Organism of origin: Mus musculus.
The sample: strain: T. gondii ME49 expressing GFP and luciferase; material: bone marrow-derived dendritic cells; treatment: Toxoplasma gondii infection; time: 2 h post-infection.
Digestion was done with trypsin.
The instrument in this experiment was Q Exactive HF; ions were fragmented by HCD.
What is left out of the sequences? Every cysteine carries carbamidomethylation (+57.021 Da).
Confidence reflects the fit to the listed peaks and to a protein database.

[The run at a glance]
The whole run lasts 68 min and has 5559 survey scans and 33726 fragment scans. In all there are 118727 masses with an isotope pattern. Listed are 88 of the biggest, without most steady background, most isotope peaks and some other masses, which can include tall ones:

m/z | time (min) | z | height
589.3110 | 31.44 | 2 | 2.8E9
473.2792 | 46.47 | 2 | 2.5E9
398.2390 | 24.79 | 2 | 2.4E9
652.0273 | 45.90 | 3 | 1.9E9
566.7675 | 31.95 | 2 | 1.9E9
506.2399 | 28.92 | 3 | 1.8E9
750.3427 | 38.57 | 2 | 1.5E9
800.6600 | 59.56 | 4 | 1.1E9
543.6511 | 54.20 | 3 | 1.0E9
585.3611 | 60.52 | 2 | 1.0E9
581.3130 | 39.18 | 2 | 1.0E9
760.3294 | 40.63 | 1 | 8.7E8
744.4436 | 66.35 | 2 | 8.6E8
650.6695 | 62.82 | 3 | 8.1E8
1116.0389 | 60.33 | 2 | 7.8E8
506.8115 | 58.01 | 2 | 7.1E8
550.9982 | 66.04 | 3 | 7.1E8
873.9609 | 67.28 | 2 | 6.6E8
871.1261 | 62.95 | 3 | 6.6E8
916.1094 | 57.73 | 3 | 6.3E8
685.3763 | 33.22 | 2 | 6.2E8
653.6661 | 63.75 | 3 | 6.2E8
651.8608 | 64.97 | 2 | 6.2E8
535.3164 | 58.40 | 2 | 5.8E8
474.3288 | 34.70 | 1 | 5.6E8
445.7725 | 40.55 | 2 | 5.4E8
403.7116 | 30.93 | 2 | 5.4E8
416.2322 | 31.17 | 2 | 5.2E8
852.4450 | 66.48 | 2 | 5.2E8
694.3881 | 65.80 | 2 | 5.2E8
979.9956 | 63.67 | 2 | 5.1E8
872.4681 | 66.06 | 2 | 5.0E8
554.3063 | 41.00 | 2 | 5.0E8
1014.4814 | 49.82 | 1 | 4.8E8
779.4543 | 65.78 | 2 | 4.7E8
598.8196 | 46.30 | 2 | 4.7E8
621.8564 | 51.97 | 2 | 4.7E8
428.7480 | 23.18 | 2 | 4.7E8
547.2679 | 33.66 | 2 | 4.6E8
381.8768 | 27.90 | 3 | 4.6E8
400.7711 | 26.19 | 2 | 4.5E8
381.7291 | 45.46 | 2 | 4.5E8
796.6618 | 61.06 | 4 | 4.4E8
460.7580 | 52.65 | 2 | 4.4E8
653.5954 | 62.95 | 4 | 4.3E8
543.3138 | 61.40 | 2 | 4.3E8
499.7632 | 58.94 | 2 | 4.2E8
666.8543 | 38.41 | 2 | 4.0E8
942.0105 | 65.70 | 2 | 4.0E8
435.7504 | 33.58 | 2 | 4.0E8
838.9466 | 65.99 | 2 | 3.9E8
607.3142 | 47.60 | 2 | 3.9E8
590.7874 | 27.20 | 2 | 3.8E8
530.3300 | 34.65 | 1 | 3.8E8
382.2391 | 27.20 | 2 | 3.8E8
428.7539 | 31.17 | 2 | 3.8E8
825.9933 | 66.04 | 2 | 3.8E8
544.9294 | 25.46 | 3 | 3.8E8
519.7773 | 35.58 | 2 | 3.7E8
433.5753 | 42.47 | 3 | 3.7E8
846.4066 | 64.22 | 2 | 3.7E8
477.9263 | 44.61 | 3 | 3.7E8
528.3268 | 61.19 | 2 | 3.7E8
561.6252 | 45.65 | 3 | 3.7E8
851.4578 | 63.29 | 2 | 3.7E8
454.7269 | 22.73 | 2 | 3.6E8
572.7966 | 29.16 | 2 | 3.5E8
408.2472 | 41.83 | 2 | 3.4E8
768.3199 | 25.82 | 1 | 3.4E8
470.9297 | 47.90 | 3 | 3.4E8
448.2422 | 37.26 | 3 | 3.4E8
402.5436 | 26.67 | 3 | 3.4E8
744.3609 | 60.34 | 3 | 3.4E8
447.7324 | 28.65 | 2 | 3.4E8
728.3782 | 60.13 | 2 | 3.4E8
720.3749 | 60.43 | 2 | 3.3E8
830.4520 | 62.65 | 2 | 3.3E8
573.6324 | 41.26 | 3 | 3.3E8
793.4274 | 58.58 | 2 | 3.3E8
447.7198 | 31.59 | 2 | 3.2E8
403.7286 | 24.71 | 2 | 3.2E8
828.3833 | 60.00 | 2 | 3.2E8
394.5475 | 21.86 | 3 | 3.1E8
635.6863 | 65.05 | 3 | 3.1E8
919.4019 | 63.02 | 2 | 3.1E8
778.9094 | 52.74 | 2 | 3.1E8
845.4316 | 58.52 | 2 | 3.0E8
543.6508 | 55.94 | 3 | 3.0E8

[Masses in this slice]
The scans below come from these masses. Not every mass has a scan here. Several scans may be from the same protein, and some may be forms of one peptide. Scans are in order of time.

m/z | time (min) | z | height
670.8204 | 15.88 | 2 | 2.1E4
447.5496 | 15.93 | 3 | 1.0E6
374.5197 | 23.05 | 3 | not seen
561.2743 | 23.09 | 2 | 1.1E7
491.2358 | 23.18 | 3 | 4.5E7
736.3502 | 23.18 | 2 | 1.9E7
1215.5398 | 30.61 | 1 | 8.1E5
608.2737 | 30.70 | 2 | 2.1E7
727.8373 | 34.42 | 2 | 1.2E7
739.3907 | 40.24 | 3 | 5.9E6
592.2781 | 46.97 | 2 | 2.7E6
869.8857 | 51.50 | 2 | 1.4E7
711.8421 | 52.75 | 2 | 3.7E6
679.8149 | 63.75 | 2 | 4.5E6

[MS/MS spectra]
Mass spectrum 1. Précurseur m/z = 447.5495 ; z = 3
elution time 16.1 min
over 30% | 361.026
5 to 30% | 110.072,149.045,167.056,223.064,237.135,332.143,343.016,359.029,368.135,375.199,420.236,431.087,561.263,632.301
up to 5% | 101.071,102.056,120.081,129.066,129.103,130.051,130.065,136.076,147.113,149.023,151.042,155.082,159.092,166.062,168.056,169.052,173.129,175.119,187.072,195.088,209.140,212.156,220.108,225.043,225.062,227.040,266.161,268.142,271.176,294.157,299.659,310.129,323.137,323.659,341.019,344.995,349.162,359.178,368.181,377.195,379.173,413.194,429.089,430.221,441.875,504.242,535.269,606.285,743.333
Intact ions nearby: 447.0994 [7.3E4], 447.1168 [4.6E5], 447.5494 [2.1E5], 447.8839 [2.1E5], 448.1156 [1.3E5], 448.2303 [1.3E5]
ID: HKWEQAGEAER
How sure: 90%
From: H-2 class I histocompatibility antigen, K-B alpha chain (H2-K1, P01901)
Peak annotations: 101.071 [immonium Q], 102.056 [immonium E], 110.072 [immonium H], 159.092 [immonium W], 175.119 [y1], 266.161 [b2], 375.199 [y3], 441.875 [precursor-NH3^3], 504.242 [y4], 561.263 [y5], 632.301 [y6], 743.333 [y7-NH3]

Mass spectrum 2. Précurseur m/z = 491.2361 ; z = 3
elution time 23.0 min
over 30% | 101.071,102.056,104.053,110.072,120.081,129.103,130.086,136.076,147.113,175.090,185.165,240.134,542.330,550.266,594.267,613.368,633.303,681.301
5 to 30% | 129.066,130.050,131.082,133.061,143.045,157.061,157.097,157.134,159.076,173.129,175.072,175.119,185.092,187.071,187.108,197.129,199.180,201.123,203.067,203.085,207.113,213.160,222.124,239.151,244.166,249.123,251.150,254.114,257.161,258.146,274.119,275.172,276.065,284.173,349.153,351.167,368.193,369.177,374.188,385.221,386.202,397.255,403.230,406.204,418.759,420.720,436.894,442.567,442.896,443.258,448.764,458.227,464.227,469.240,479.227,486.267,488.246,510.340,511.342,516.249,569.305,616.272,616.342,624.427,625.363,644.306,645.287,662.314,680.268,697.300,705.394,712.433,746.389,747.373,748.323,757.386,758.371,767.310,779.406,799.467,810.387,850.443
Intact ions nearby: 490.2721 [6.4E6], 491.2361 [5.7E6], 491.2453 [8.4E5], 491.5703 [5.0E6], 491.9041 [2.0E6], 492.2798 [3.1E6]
ID: QKEFELM[Oxidation]M[Oxidation]QQK
How sure: 99%
From: Guanylate-binding protein 2 (Gbp2, Q9Z0E6)
Peak annotations: 101.071 [a1], 102.056 [immonium E], 104.053 [immonium M], 120.081 [b2-H2O^2], 129.103 [y1-H2O], 130.086 [y1-NH3], 147.113 [y1], 185.092 [b3-NH3^2], 239.151 [b2-H2O], 240.134 [b2-NH3], 257.161 [b2], 258.146 [y2-NH3], 275.172 [y2], 349.153 [y5^2], 368.193 [b3-H2O], 369.177 [b3-NH3], 385.221 [y3-H2O], 386.202 [b3], 403.230 [y3], 486.267 [y4-CH4SO], 516.249 [b4-NH3], 550.266 [y4], 633.303 [y5-CH4SO], 644.306 [b5-H2O], 645.287 [b5-NH3], 662.314 [b5], 680.268 [y5-NH3], 697.300 [y5], 746.389 [y6-CH4SO], 757.386 [b6-H2O], 758.371 [b6-NH3], 810.387 [y6]

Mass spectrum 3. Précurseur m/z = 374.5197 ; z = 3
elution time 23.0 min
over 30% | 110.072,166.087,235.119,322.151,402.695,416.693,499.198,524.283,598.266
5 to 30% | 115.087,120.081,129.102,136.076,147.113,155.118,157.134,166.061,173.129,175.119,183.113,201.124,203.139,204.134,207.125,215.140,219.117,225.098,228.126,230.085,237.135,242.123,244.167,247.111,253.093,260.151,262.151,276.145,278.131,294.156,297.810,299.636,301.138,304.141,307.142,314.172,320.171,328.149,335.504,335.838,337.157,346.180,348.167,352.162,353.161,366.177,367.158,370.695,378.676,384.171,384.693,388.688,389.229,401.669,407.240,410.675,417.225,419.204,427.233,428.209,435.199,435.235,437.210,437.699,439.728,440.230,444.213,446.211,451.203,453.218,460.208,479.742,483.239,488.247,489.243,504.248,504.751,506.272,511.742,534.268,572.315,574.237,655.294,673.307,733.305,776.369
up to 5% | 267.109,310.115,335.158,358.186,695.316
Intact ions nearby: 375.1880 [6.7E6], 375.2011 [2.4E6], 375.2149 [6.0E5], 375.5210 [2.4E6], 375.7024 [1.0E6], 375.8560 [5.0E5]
ID: VM[Oxidation]VHDPHSLA
How sure: 99%
From: H-2 class I histocompatibility antigen, K-B alpha chain (H2-K1, P01901)
Peak annotations: 110.072 [immonium H], 183.113 [b2-CH4SO], 203.139 [y2], 219.117 [a2], 242.123 [b4^2], 247.111 [b2], 299.636 [b5^2], 304.141 [int. PHS-H2O], 322.151 [int. PHS], 346.180 [b3], 348.167 [b6^2], 352.162 [int. VHD], 384.171 [int. M[Oxidation]VH], 388.688 [y7^2], 416.693 [b7^2], 427.233 [y4], 435.235 [int. PHSL], 451.203 [b8-H2O^2], 460.208 [b8^2], 479.742 [y9-CH4SO^2], 483.239 [b4], 499.198 [int. M[Oxidation]VHD], 506.272 [y5-H2O], 511.742 [y9^2], 524.283 [y5], 534.268 [b5-CH4SO], 598.266 [b5], 695.316 [b6], 776.369 [y7]

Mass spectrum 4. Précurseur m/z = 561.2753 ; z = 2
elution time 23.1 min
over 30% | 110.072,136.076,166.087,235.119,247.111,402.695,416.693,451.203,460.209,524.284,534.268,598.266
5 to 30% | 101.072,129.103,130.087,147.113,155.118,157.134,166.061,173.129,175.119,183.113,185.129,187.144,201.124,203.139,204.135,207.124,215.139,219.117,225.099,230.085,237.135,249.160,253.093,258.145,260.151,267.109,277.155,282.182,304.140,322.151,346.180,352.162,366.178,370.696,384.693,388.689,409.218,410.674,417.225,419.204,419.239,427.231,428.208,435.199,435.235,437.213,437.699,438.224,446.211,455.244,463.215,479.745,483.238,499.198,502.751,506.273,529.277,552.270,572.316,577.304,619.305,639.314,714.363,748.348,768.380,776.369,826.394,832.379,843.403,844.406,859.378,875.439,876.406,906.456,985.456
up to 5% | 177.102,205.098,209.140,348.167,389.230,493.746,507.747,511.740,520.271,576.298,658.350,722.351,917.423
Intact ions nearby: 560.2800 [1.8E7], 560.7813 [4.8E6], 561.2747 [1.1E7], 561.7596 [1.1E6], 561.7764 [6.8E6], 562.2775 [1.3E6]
The same neutral mass as scan 3, in a different charge state and at about the same time. Shared peaks include that scan's b7^2, b8^2, y2, y4, y5, y7, y7^2 and y9^2.
ID: VM[Oxidation]VHDPHSLA
How sure: 99%
From: H-2 class I histocompatibility antigen, K-B alpha chain (H2-K1, P01901)
Peak annotations: 110.072 [immonium H], 183.113 [b2-CH4SO], 185.129 [y2-H2O], 203.139 [y2], 219.117 [a2], 247.111 [b2], 282.182 [b3-CH4SO], 304.140 [int. PHS-H2O], 322.151 [int. PHS], 346.180 [b3], 348.167 [b6^2], 352.162 [int. VHD], 388.689 [y7^2], 409.218 [y4-H2O], 416.693 [b7^2], 419.239 [b4-CH4SO], 427.231 [y4], 435.235 [int. PHSL], 438.224 [y8^2], 451.203 [b8-H2O^2], 455.244 [a4], 460.209 [b8^2], 483.238 [b4], 499.198 [int. M[Oxidation]VHD], 506.273 [y5-H2O], 507.747 [b9-H2O^2], 511.740 [y9^2], 524.284 [y5], 529.277 [precursor-CH4SO^2], 534.268 [b5-CH4SO], 552.270 [precursor-H2O^2], 598.266 [b5], 639.314 [y6], 768.380 [b7-CH4SO], 776.369 [y7], 832.379 [b7], 875.439 [y8]

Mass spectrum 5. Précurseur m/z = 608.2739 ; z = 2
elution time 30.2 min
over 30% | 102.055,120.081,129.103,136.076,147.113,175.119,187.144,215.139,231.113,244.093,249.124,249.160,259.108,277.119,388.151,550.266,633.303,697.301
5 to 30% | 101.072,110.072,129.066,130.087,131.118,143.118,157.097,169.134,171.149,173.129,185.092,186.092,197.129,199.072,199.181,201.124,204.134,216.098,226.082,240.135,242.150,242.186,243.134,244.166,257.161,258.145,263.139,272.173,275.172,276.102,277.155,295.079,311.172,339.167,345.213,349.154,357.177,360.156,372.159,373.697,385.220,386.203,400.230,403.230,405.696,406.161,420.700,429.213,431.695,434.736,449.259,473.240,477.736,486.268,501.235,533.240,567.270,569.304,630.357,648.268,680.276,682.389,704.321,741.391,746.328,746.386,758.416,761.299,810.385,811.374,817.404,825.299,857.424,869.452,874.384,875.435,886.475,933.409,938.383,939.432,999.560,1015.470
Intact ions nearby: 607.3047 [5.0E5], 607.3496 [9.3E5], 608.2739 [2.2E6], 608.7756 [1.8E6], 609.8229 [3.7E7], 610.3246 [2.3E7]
Relative to scan 2, this peptide measures about 256.15 Da lighter. The peaks in common include scan 2's y1, y2, y3, y4, y5, y5^2 and y6. Shifted by that mass: scan 2's b5 to 406.161 (b3 here).
ID: EFELM[Oxidation]M[Oxidation]QQK
How sure: 99%
From: Guanylate-binding protein 2 (Gbp2, Q9Z0E6)
Peak annotations: 101.072 [immonium Q], 102.055 [a1], 120.081 [immonium F], 129.103 [y1-H2O], 130.087 [y1-NH3], 147.113 [y1], 249.124 [a2], 257.161 [y2-H2O], 258.145 [y2-NH3], 259.108 [b2-H2O], 275.172 [y2], 277.119 [b2], 349.154 [y5^2], 373.697 [y6-CH4SO^2], 385.220 [y3-H2O], 386.203 [y3-NH3], 388.151 [b3-H2O], 403.230 [y3], 405.696 [y6^2], 406.161 [b3], 486.268 [y4-CH4SO], 501.235 [b4-H2O], 533.240 [y4-NH3], 550.266 [y4], 633.303 [y5-CH4SO], 648.268 [b5-H2O], 680.276 [y5-NH3], 697.301 [y5], 746.386 [y6-CH4SO], 810.385 [y6], 875.435 [y7-CH4SO], 939.432 [y7]

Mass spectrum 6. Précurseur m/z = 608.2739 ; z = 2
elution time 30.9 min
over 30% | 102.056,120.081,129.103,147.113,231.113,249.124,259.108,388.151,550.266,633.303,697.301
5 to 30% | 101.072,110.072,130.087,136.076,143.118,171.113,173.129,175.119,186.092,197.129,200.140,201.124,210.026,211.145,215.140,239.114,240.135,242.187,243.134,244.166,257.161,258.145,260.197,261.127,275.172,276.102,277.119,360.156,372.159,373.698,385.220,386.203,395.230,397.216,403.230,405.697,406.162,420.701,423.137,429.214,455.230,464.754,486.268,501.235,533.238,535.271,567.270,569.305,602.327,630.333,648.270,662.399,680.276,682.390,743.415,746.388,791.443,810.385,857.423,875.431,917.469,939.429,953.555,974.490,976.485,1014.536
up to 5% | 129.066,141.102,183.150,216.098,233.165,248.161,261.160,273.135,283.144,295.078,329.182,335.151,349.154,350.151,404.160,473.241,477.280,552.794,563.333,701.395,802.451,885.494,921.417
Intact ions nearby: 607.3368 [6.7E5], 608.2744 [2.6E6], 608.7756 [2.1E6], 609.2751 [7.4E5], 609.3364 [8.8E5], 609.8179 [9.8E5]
The same precursor as scan 5. Recurring here: scan 5's y2, y3, y4, y5, y5^2, y6, y6^2 and y7.
ID: EFELM[Oxidation]M[Oxidation]QQK
How sure: 99%
From: Guanylate-binding protein 2 (Gbp2, Q9Z0E6)
Peak annotations: 101.072 [immonium Q], 102.056 [a1], 120.081 [immonium F], 129.103 [y1-H2O], 130.087 [y1-NH3], 147.113 [y1], 215.140 [int. EL-CO], 243.134 [int. EL], 249.124 [a2], 257.161 [y2-H2O], 258.145 [y2-NH3], 259.108 [b2-H2O], 261.127 [int. LM[Oxidation]], 275.172 [y2], 276.102 [int. M[Oxidation]Q], 277.119 [b2], 295.078 [int. M[Oxidation]M[Oxidation]], 349.154 [y5^2], 373.698 [y6-CH4SO^2], 385.220 [y3-H2O], 386.203 [y3-NH3], 388.151 [b3-H2O], 403.230 [y3], 404.160 [int. M[Oxidation]QQ], 405.697 [y6^2], 406.162 [b3], 423.137 [int. M[Oxidation]M[Oxidation]Q], 486.268 [y4-CH4SO], 501.235 [b4-H2O], 533.238 [y4-NH3], 550.266 [y4], 633.303 [y5-CH4SO], 648.270 [b5-H2O], 680.276 [y5-NH3], 697.301 [y5], 746.388 [y6-CH4SO], 810.385 [y6], 875.431 [y7-CH4SO], 921.417 [y7-H2O], 939.429 [y7]

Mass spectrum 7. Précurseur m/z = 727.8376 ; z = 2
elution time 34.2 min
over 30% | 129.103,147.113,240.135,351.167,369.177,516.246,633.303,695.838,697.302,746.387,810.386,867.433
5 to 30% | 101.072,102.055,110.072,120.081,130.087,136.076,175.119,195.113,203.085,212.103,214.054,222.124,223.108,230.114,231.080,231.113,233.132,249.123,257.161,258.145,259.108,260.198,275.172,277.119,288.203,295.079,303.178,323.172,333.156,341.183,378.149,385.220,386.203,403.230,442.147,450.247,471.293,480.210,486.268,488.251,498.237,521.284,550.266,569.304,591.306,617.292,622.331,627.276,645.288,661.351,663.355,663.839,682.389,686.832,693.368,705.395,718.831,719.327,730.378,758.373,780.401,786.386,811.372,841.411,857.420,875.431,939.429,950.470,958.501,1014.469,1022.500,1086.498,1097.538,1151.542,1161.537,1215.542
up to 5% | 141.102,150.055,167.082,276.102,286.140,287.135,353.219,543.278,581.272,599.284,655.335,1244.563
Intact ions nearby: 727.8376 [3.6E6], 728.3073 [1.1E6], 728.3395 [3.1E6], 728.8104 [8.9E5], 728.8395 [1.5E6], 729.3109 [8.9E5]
Relative to scan 2, this peptide measures about 17.03 Da lighter. Shared peaks include scan 2's y1, y2, y3, y4, y5 and y6. Shifted by that mass: that scan's b2 to 240.135, b3 to 369.177, b5 to 645.288.
ID: [Gln->pyro-Glu]-QKEFELM[Oxidation]M[Oxidation]QQK
How sure: 99%
From: Guanylate-binding protein 2 (Gbp2, Q9Z0E6)
Peak annotations: 101.072 [immonium Q], 102.055 [immonium E], 120.081 [immonium F], 129.103 [y1-H2O], 130.087 [y1-NH3], 147.113 [y1], 222.124 [b2-H2O], 223.108 [b2-NH3], 240.135 [b2], 257.161 [y2-H2O], 258.145 [y2-NH3], 275.172 [y2], 341.183 [a3], 351.167 [b3-H2O], 369.177 [b3], 385.220 [y3-H2O], 386.203 [y3-NH3], 403.230 [y3], 486.268 [y4-CH4SO], 488.251 [a4], 498.237 [b4-H2O], 516.246 [b4], 550.266 [y4], 617.292 [a5], 627.276 [b5-H2O], 633.303 [y5-CH4SO], 645.288 [b5], 695.838 [precursor-CH4SO^2], 697.302 [y5], 718.831 [precursor-H2O^2], 719.327 [precursor-NH3^2], 730.378 [a6], 746.387 [y6-CH4SO], 758.373 [b6], 810.386 [y6], 841.411 [b7-CH4SO], 875.431 [y7-CH4SO], 939.429 [y7], 1022.500 [y8-CH4SO], 1086.498 [y8], 1151.542 [y9-CH4SO], 1215.542 [y9], 1244.563 [b10-CH4SO]

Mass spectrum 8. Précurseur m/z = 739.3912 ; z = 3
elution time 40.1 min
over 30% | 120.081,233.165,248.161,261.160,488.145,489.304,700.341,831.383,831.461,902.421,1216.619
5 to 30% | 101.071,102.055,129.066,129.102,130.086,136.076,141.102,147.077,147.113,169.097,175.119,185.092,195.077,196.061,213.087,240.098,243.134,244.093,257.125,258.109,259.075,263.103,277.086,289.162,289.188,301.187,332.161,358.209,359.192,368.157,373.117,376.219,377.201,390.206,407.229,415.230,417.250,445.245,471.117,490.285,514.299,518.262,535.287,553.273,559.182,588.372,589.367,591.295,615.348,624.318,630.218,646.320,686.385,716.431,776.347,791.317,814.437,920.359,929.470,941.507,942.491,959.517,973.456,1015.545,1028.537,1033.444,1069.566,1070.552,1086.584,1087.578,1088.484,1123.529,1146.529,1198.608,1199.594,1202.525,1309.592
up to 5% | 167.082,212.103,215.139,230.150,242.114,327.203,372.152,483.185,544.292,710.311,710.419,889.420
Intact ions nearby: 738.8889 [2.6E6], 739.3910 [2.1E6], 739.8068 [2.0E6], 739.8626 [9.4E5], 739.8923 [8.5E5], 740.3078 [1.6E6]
ID: M[Oxidation]KDEQKQLLAEQENIIAAK
How sure: 45%
From: Guanylate-binding protein 2 (Gbp2, Q9Z0E6), if the peptide is right
Peak annotations: 101.071 [immonium Q], 102.055 [immonium E], 129.102 [y1-H2O], 130.086 [y1-NH3], 147.113 [y1], 289.188 [y3], 1015.545 [y9], 1086.584 [y10]
Probable co-eluting peptide: FLEQQNQVLETK (2+), giving 248.161 [y2], 261.160 [b2], 377.201 [y3], 390.206 [b3], 490.285 [y4], 518.262 [b4], 646.320 [b5], 831.461 [y7], 959.517 [y8], 1087.578 [y9], 1216.619 [y10]

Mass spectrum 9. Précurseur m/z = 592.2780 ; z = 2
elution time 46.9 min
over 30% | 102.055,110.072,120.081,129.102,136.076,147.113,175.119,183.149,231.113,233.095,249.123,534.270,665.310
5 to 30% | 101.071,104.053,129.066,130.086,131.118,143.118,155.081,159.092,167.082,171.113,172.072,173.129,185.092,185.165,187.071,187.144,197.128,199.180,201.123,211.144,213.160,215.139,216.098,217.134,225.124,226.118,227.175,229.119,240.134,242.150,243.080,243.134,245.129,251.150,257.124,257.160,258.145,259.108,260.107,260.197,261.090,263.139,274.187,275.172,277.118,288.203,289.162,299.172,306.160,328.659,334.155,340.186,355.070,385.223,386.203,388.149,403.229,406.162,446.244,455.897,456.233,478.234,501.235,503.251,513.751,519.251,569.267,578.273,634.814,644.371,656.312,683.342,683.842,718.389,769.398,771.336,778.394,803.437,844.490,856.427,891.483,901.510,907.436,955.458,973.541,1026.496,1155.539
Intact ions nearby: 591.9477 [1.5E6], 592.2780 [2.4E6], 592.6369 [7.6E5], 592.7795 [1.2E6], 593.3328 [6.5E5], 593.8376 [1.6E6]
Relative to scan 5, the neutral mass is about 31.99 Da lighter. The peaks in common include that scan's b2, b3, y1, y2 and y3. Shifted by that mass: scan 5's y5 to 665.310, y6 to 778.394, y7 to 907.436.
ID: EFELMMQQK
How sure: 99%
From: Guanylate-binding protein 2 (Gbp2, Q9Z0E6)
Peak annotations: 101.071 [immonium Q], 102.055 [a1], 104.053 [immonium M], 120.081 [immonium F], 129.102 [y1-H2O], 130.086 [y1-NH3], 147.113 [y1], 249.123 [a2], 257.160 [y2-H2O], 258.145 [y2-NH3], 259.108 [b2-H2O], 275.172 [y2], 277.118 [b2], 386.203 [y3-NH3], 388.149 [b3-H2O], 403.229 [y3], 406.162 [b3], 501.235 [b4-H2O], 534.270 [y4], 665.310 [y5], 778.394 [y6], 907.436 [y7]
Probable co-eluting peptide: EMFPIEAGEIHTENR (3+), giving 175.119 [y1], 261.090 [b2], 289.162 [y2], 519.251 [y4], 656.312 [y5], 769.398 [y6], 955.458 [y8], 1026.496 [y9], 1155.539 [y10]

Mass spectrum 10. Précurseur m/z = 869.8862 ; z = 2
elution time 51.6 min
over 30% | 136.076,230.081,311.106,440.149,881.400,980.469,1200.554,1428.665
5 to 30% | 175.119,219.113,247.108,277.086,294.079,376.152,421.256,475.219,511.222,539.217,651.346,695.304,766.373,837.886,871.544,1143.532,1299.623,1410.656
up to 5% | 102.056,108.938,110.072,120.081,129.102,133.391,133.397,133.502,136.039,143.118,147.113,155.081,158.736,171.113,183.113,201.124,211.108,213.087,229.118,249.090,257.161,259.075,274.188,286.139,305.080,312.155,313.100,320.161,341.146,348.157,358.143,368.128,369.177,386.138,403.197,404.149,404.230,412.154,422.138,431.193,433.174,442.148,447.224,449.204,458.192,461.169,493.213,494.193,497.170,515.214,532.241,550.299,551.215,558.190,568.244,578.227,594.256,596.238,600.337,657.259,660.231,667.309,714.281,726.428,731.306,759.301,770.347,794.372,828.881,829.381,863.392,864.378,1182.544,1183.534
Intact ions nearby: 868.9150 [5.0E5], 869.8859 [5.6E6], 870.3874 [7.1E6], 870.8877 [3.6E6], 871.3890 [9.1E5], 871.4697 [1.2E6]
ID: YM[Oxidation]EVGYVDDTEFVR
How sure: 99%
From: H-2 class I histocompatibility antigen, K-B alpha chain (H2-K1, P01901)
Peak annotations: 102.056 [immonium E], 120.081 [immonium F], 136.076 [immonium Y], 175.119 [y1], 201.124 [int. EV-CO], 211.108 [int. EV-H2O], 229.118 [int. EV], 247.108 [b2-CH4SO], 249.090 [int. M[Oxidation]E-CO], 257.161 [y2-NH3], 259.075 [int. M[Oxidation]E-H2O], 274.188 [y2], 277.086 [int. M[Oxidation]E], 286.139 [int. EVG], 311.106 [b2], 320.161 [int. VGY], 376.152 [b3-CH4SO], 404.230 [y3-NH3], 412.154 [a3], 421.256 [y3], 422.138 [b3-H2O], 433.174 [int. M[Oxidation]EVG], 440.149 [b3], 449.204 [int. EVGY], 475.219 [b4-CH4SO], 511.222 [a4], 532.241 [b5-CH4SO], 539.217 [b4], 550.299 [y4], 568.244 [a5], 578.227 [b5-H2O], 596.238 [b5], 651.346 [y5], 695.304 [b6-CH4SO], 731.306 [a6], 759.301 [b6], 766.373 [y6], 794.372 [b7-CH4SO], 837.886 [precursor-CH4SO^2], 863.392 [y7-H2O], 864.378 [y7-NH3], 881.400 [y7], 980.469 [y8], 1143.532 [y9], 1182.544 [y10-H2O], 1183.534 [y10-NH3], 1200.554 [y10], 1299.623 [y11], 1410.656 [y12-H2O], 1428.665 [y12]

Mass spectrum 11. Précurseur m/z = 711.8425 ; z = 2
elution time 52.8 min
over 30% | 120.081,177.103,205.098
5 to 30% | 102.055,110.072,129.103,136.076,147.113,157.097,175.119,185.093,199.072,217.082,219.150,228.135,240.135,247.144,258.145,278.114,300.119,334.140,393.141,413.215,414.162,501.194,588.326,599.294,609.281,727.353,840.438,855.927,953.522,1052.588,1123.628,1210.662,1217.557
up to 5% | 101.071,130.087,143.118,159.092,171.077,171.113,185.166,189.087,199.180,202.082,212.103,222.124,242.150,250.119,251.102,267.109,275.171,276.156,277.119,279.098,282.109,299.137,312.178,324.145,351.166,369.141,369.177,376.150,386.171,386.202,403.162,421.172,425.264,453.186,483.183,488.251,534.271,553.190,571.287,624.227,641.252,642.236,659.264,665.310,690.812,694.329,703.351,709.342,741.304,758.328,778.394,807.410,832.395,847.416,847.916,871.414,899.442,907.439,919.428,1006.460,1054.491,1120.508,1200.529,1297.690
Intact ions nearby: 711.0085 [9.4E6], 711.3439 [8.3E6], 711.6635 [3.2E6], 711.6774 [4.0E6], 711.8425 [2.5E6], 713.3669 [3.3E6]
Compared with scan 7, the neutral mass is about 31.99 Da lighter. Recurring here: that scan's b2, b3, y1 and y2. Shifted by that mass: that scan's y5 to 665.310, y6 to 778.394, y7 to 907.439.
ID: [Gln->pyro-Glu]-QKEFELMMQQK
How sure: 99%
From: Guanylate-binding protein 2 (Gbp2, Q9Z0E6)
Peak annotations: 101.071 [immonium Q], 102.055 [immonium E], 120.081 [immonium F], 129.103 [y1-H2O], 130.087 [y1-NH3], 147.113 [y1], 222.124 [b2-H2O], 240.135 [b2], 258.145 [y2-NH3], 275.171 [y2], 351.166 [b3-H2O], 369.177 [b3], 386.202 [y3-NH3], 534.271 [y4], 665.310 [y5], 778.394 [y6], 907.439 [y7]

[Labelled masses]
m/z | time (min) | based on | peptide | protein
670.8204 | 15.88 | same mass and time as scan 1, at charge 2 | HKWEQAGEAER | H2-K1
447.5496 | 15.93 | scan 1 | HKWEQAGEAER | H2-K1
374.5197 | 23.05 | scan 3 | VM[Oxidation]VHDPHSLA | H2-K1
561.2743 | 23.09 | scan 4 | VM[Oxidation]VHDPHSLA | H2-K1
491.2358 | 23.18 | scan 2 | QKEFELM[Oxidation]M[Oxidation]QQK | Gbp2
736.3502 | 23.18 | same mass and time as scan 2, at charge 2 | QKEFELM[Oxidation]M[Oxidation]QQK | Gbp2
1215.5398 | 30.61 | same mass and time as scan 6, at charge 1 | EFELM[Oxidation]M[Oxidation]QQK | Gbp2
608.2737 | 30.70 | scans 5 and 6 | EFELM[Oxidation]M[Oxidation]QQK | Gbp2
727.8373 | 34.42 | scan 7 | [Gln->pyro-Glu]-QKEFELM[Oxidation]M[Oxidation]QQK | Gbp2
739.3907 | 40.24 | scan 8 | M[Oxidation]KDEQKQLLAEQENIIAAK (only a guess) | Gbp2, if the peptide is right
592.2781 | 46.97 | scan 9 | EFELMMQQK | Gbp2
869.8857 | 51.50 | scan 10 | YM[Oxidation]EVGYVDDTEFVR | H2-K1
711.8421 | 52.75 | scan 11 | [Gln->pyro-Glu]-QKEFELMMQQK | Gbp2
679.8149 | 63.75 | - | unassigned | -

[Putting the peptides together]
- Scans 1, 3, 4 and 10: 3 peptides of H-2 class I histocompatibility antigen, K-B alpha chain (H2-K1, P01901). These scans cover residues 43-56, 166-176 and 360-369 of its 369 residues.
- Scans 2, 5, 6, 7, 9 and 11: 2 peptides of Guanylate-binding protein 2 (Gbp2, Q9Z0E6). These scans cover residues 508-518 of its 589 residues. Scan 8 may belong here too.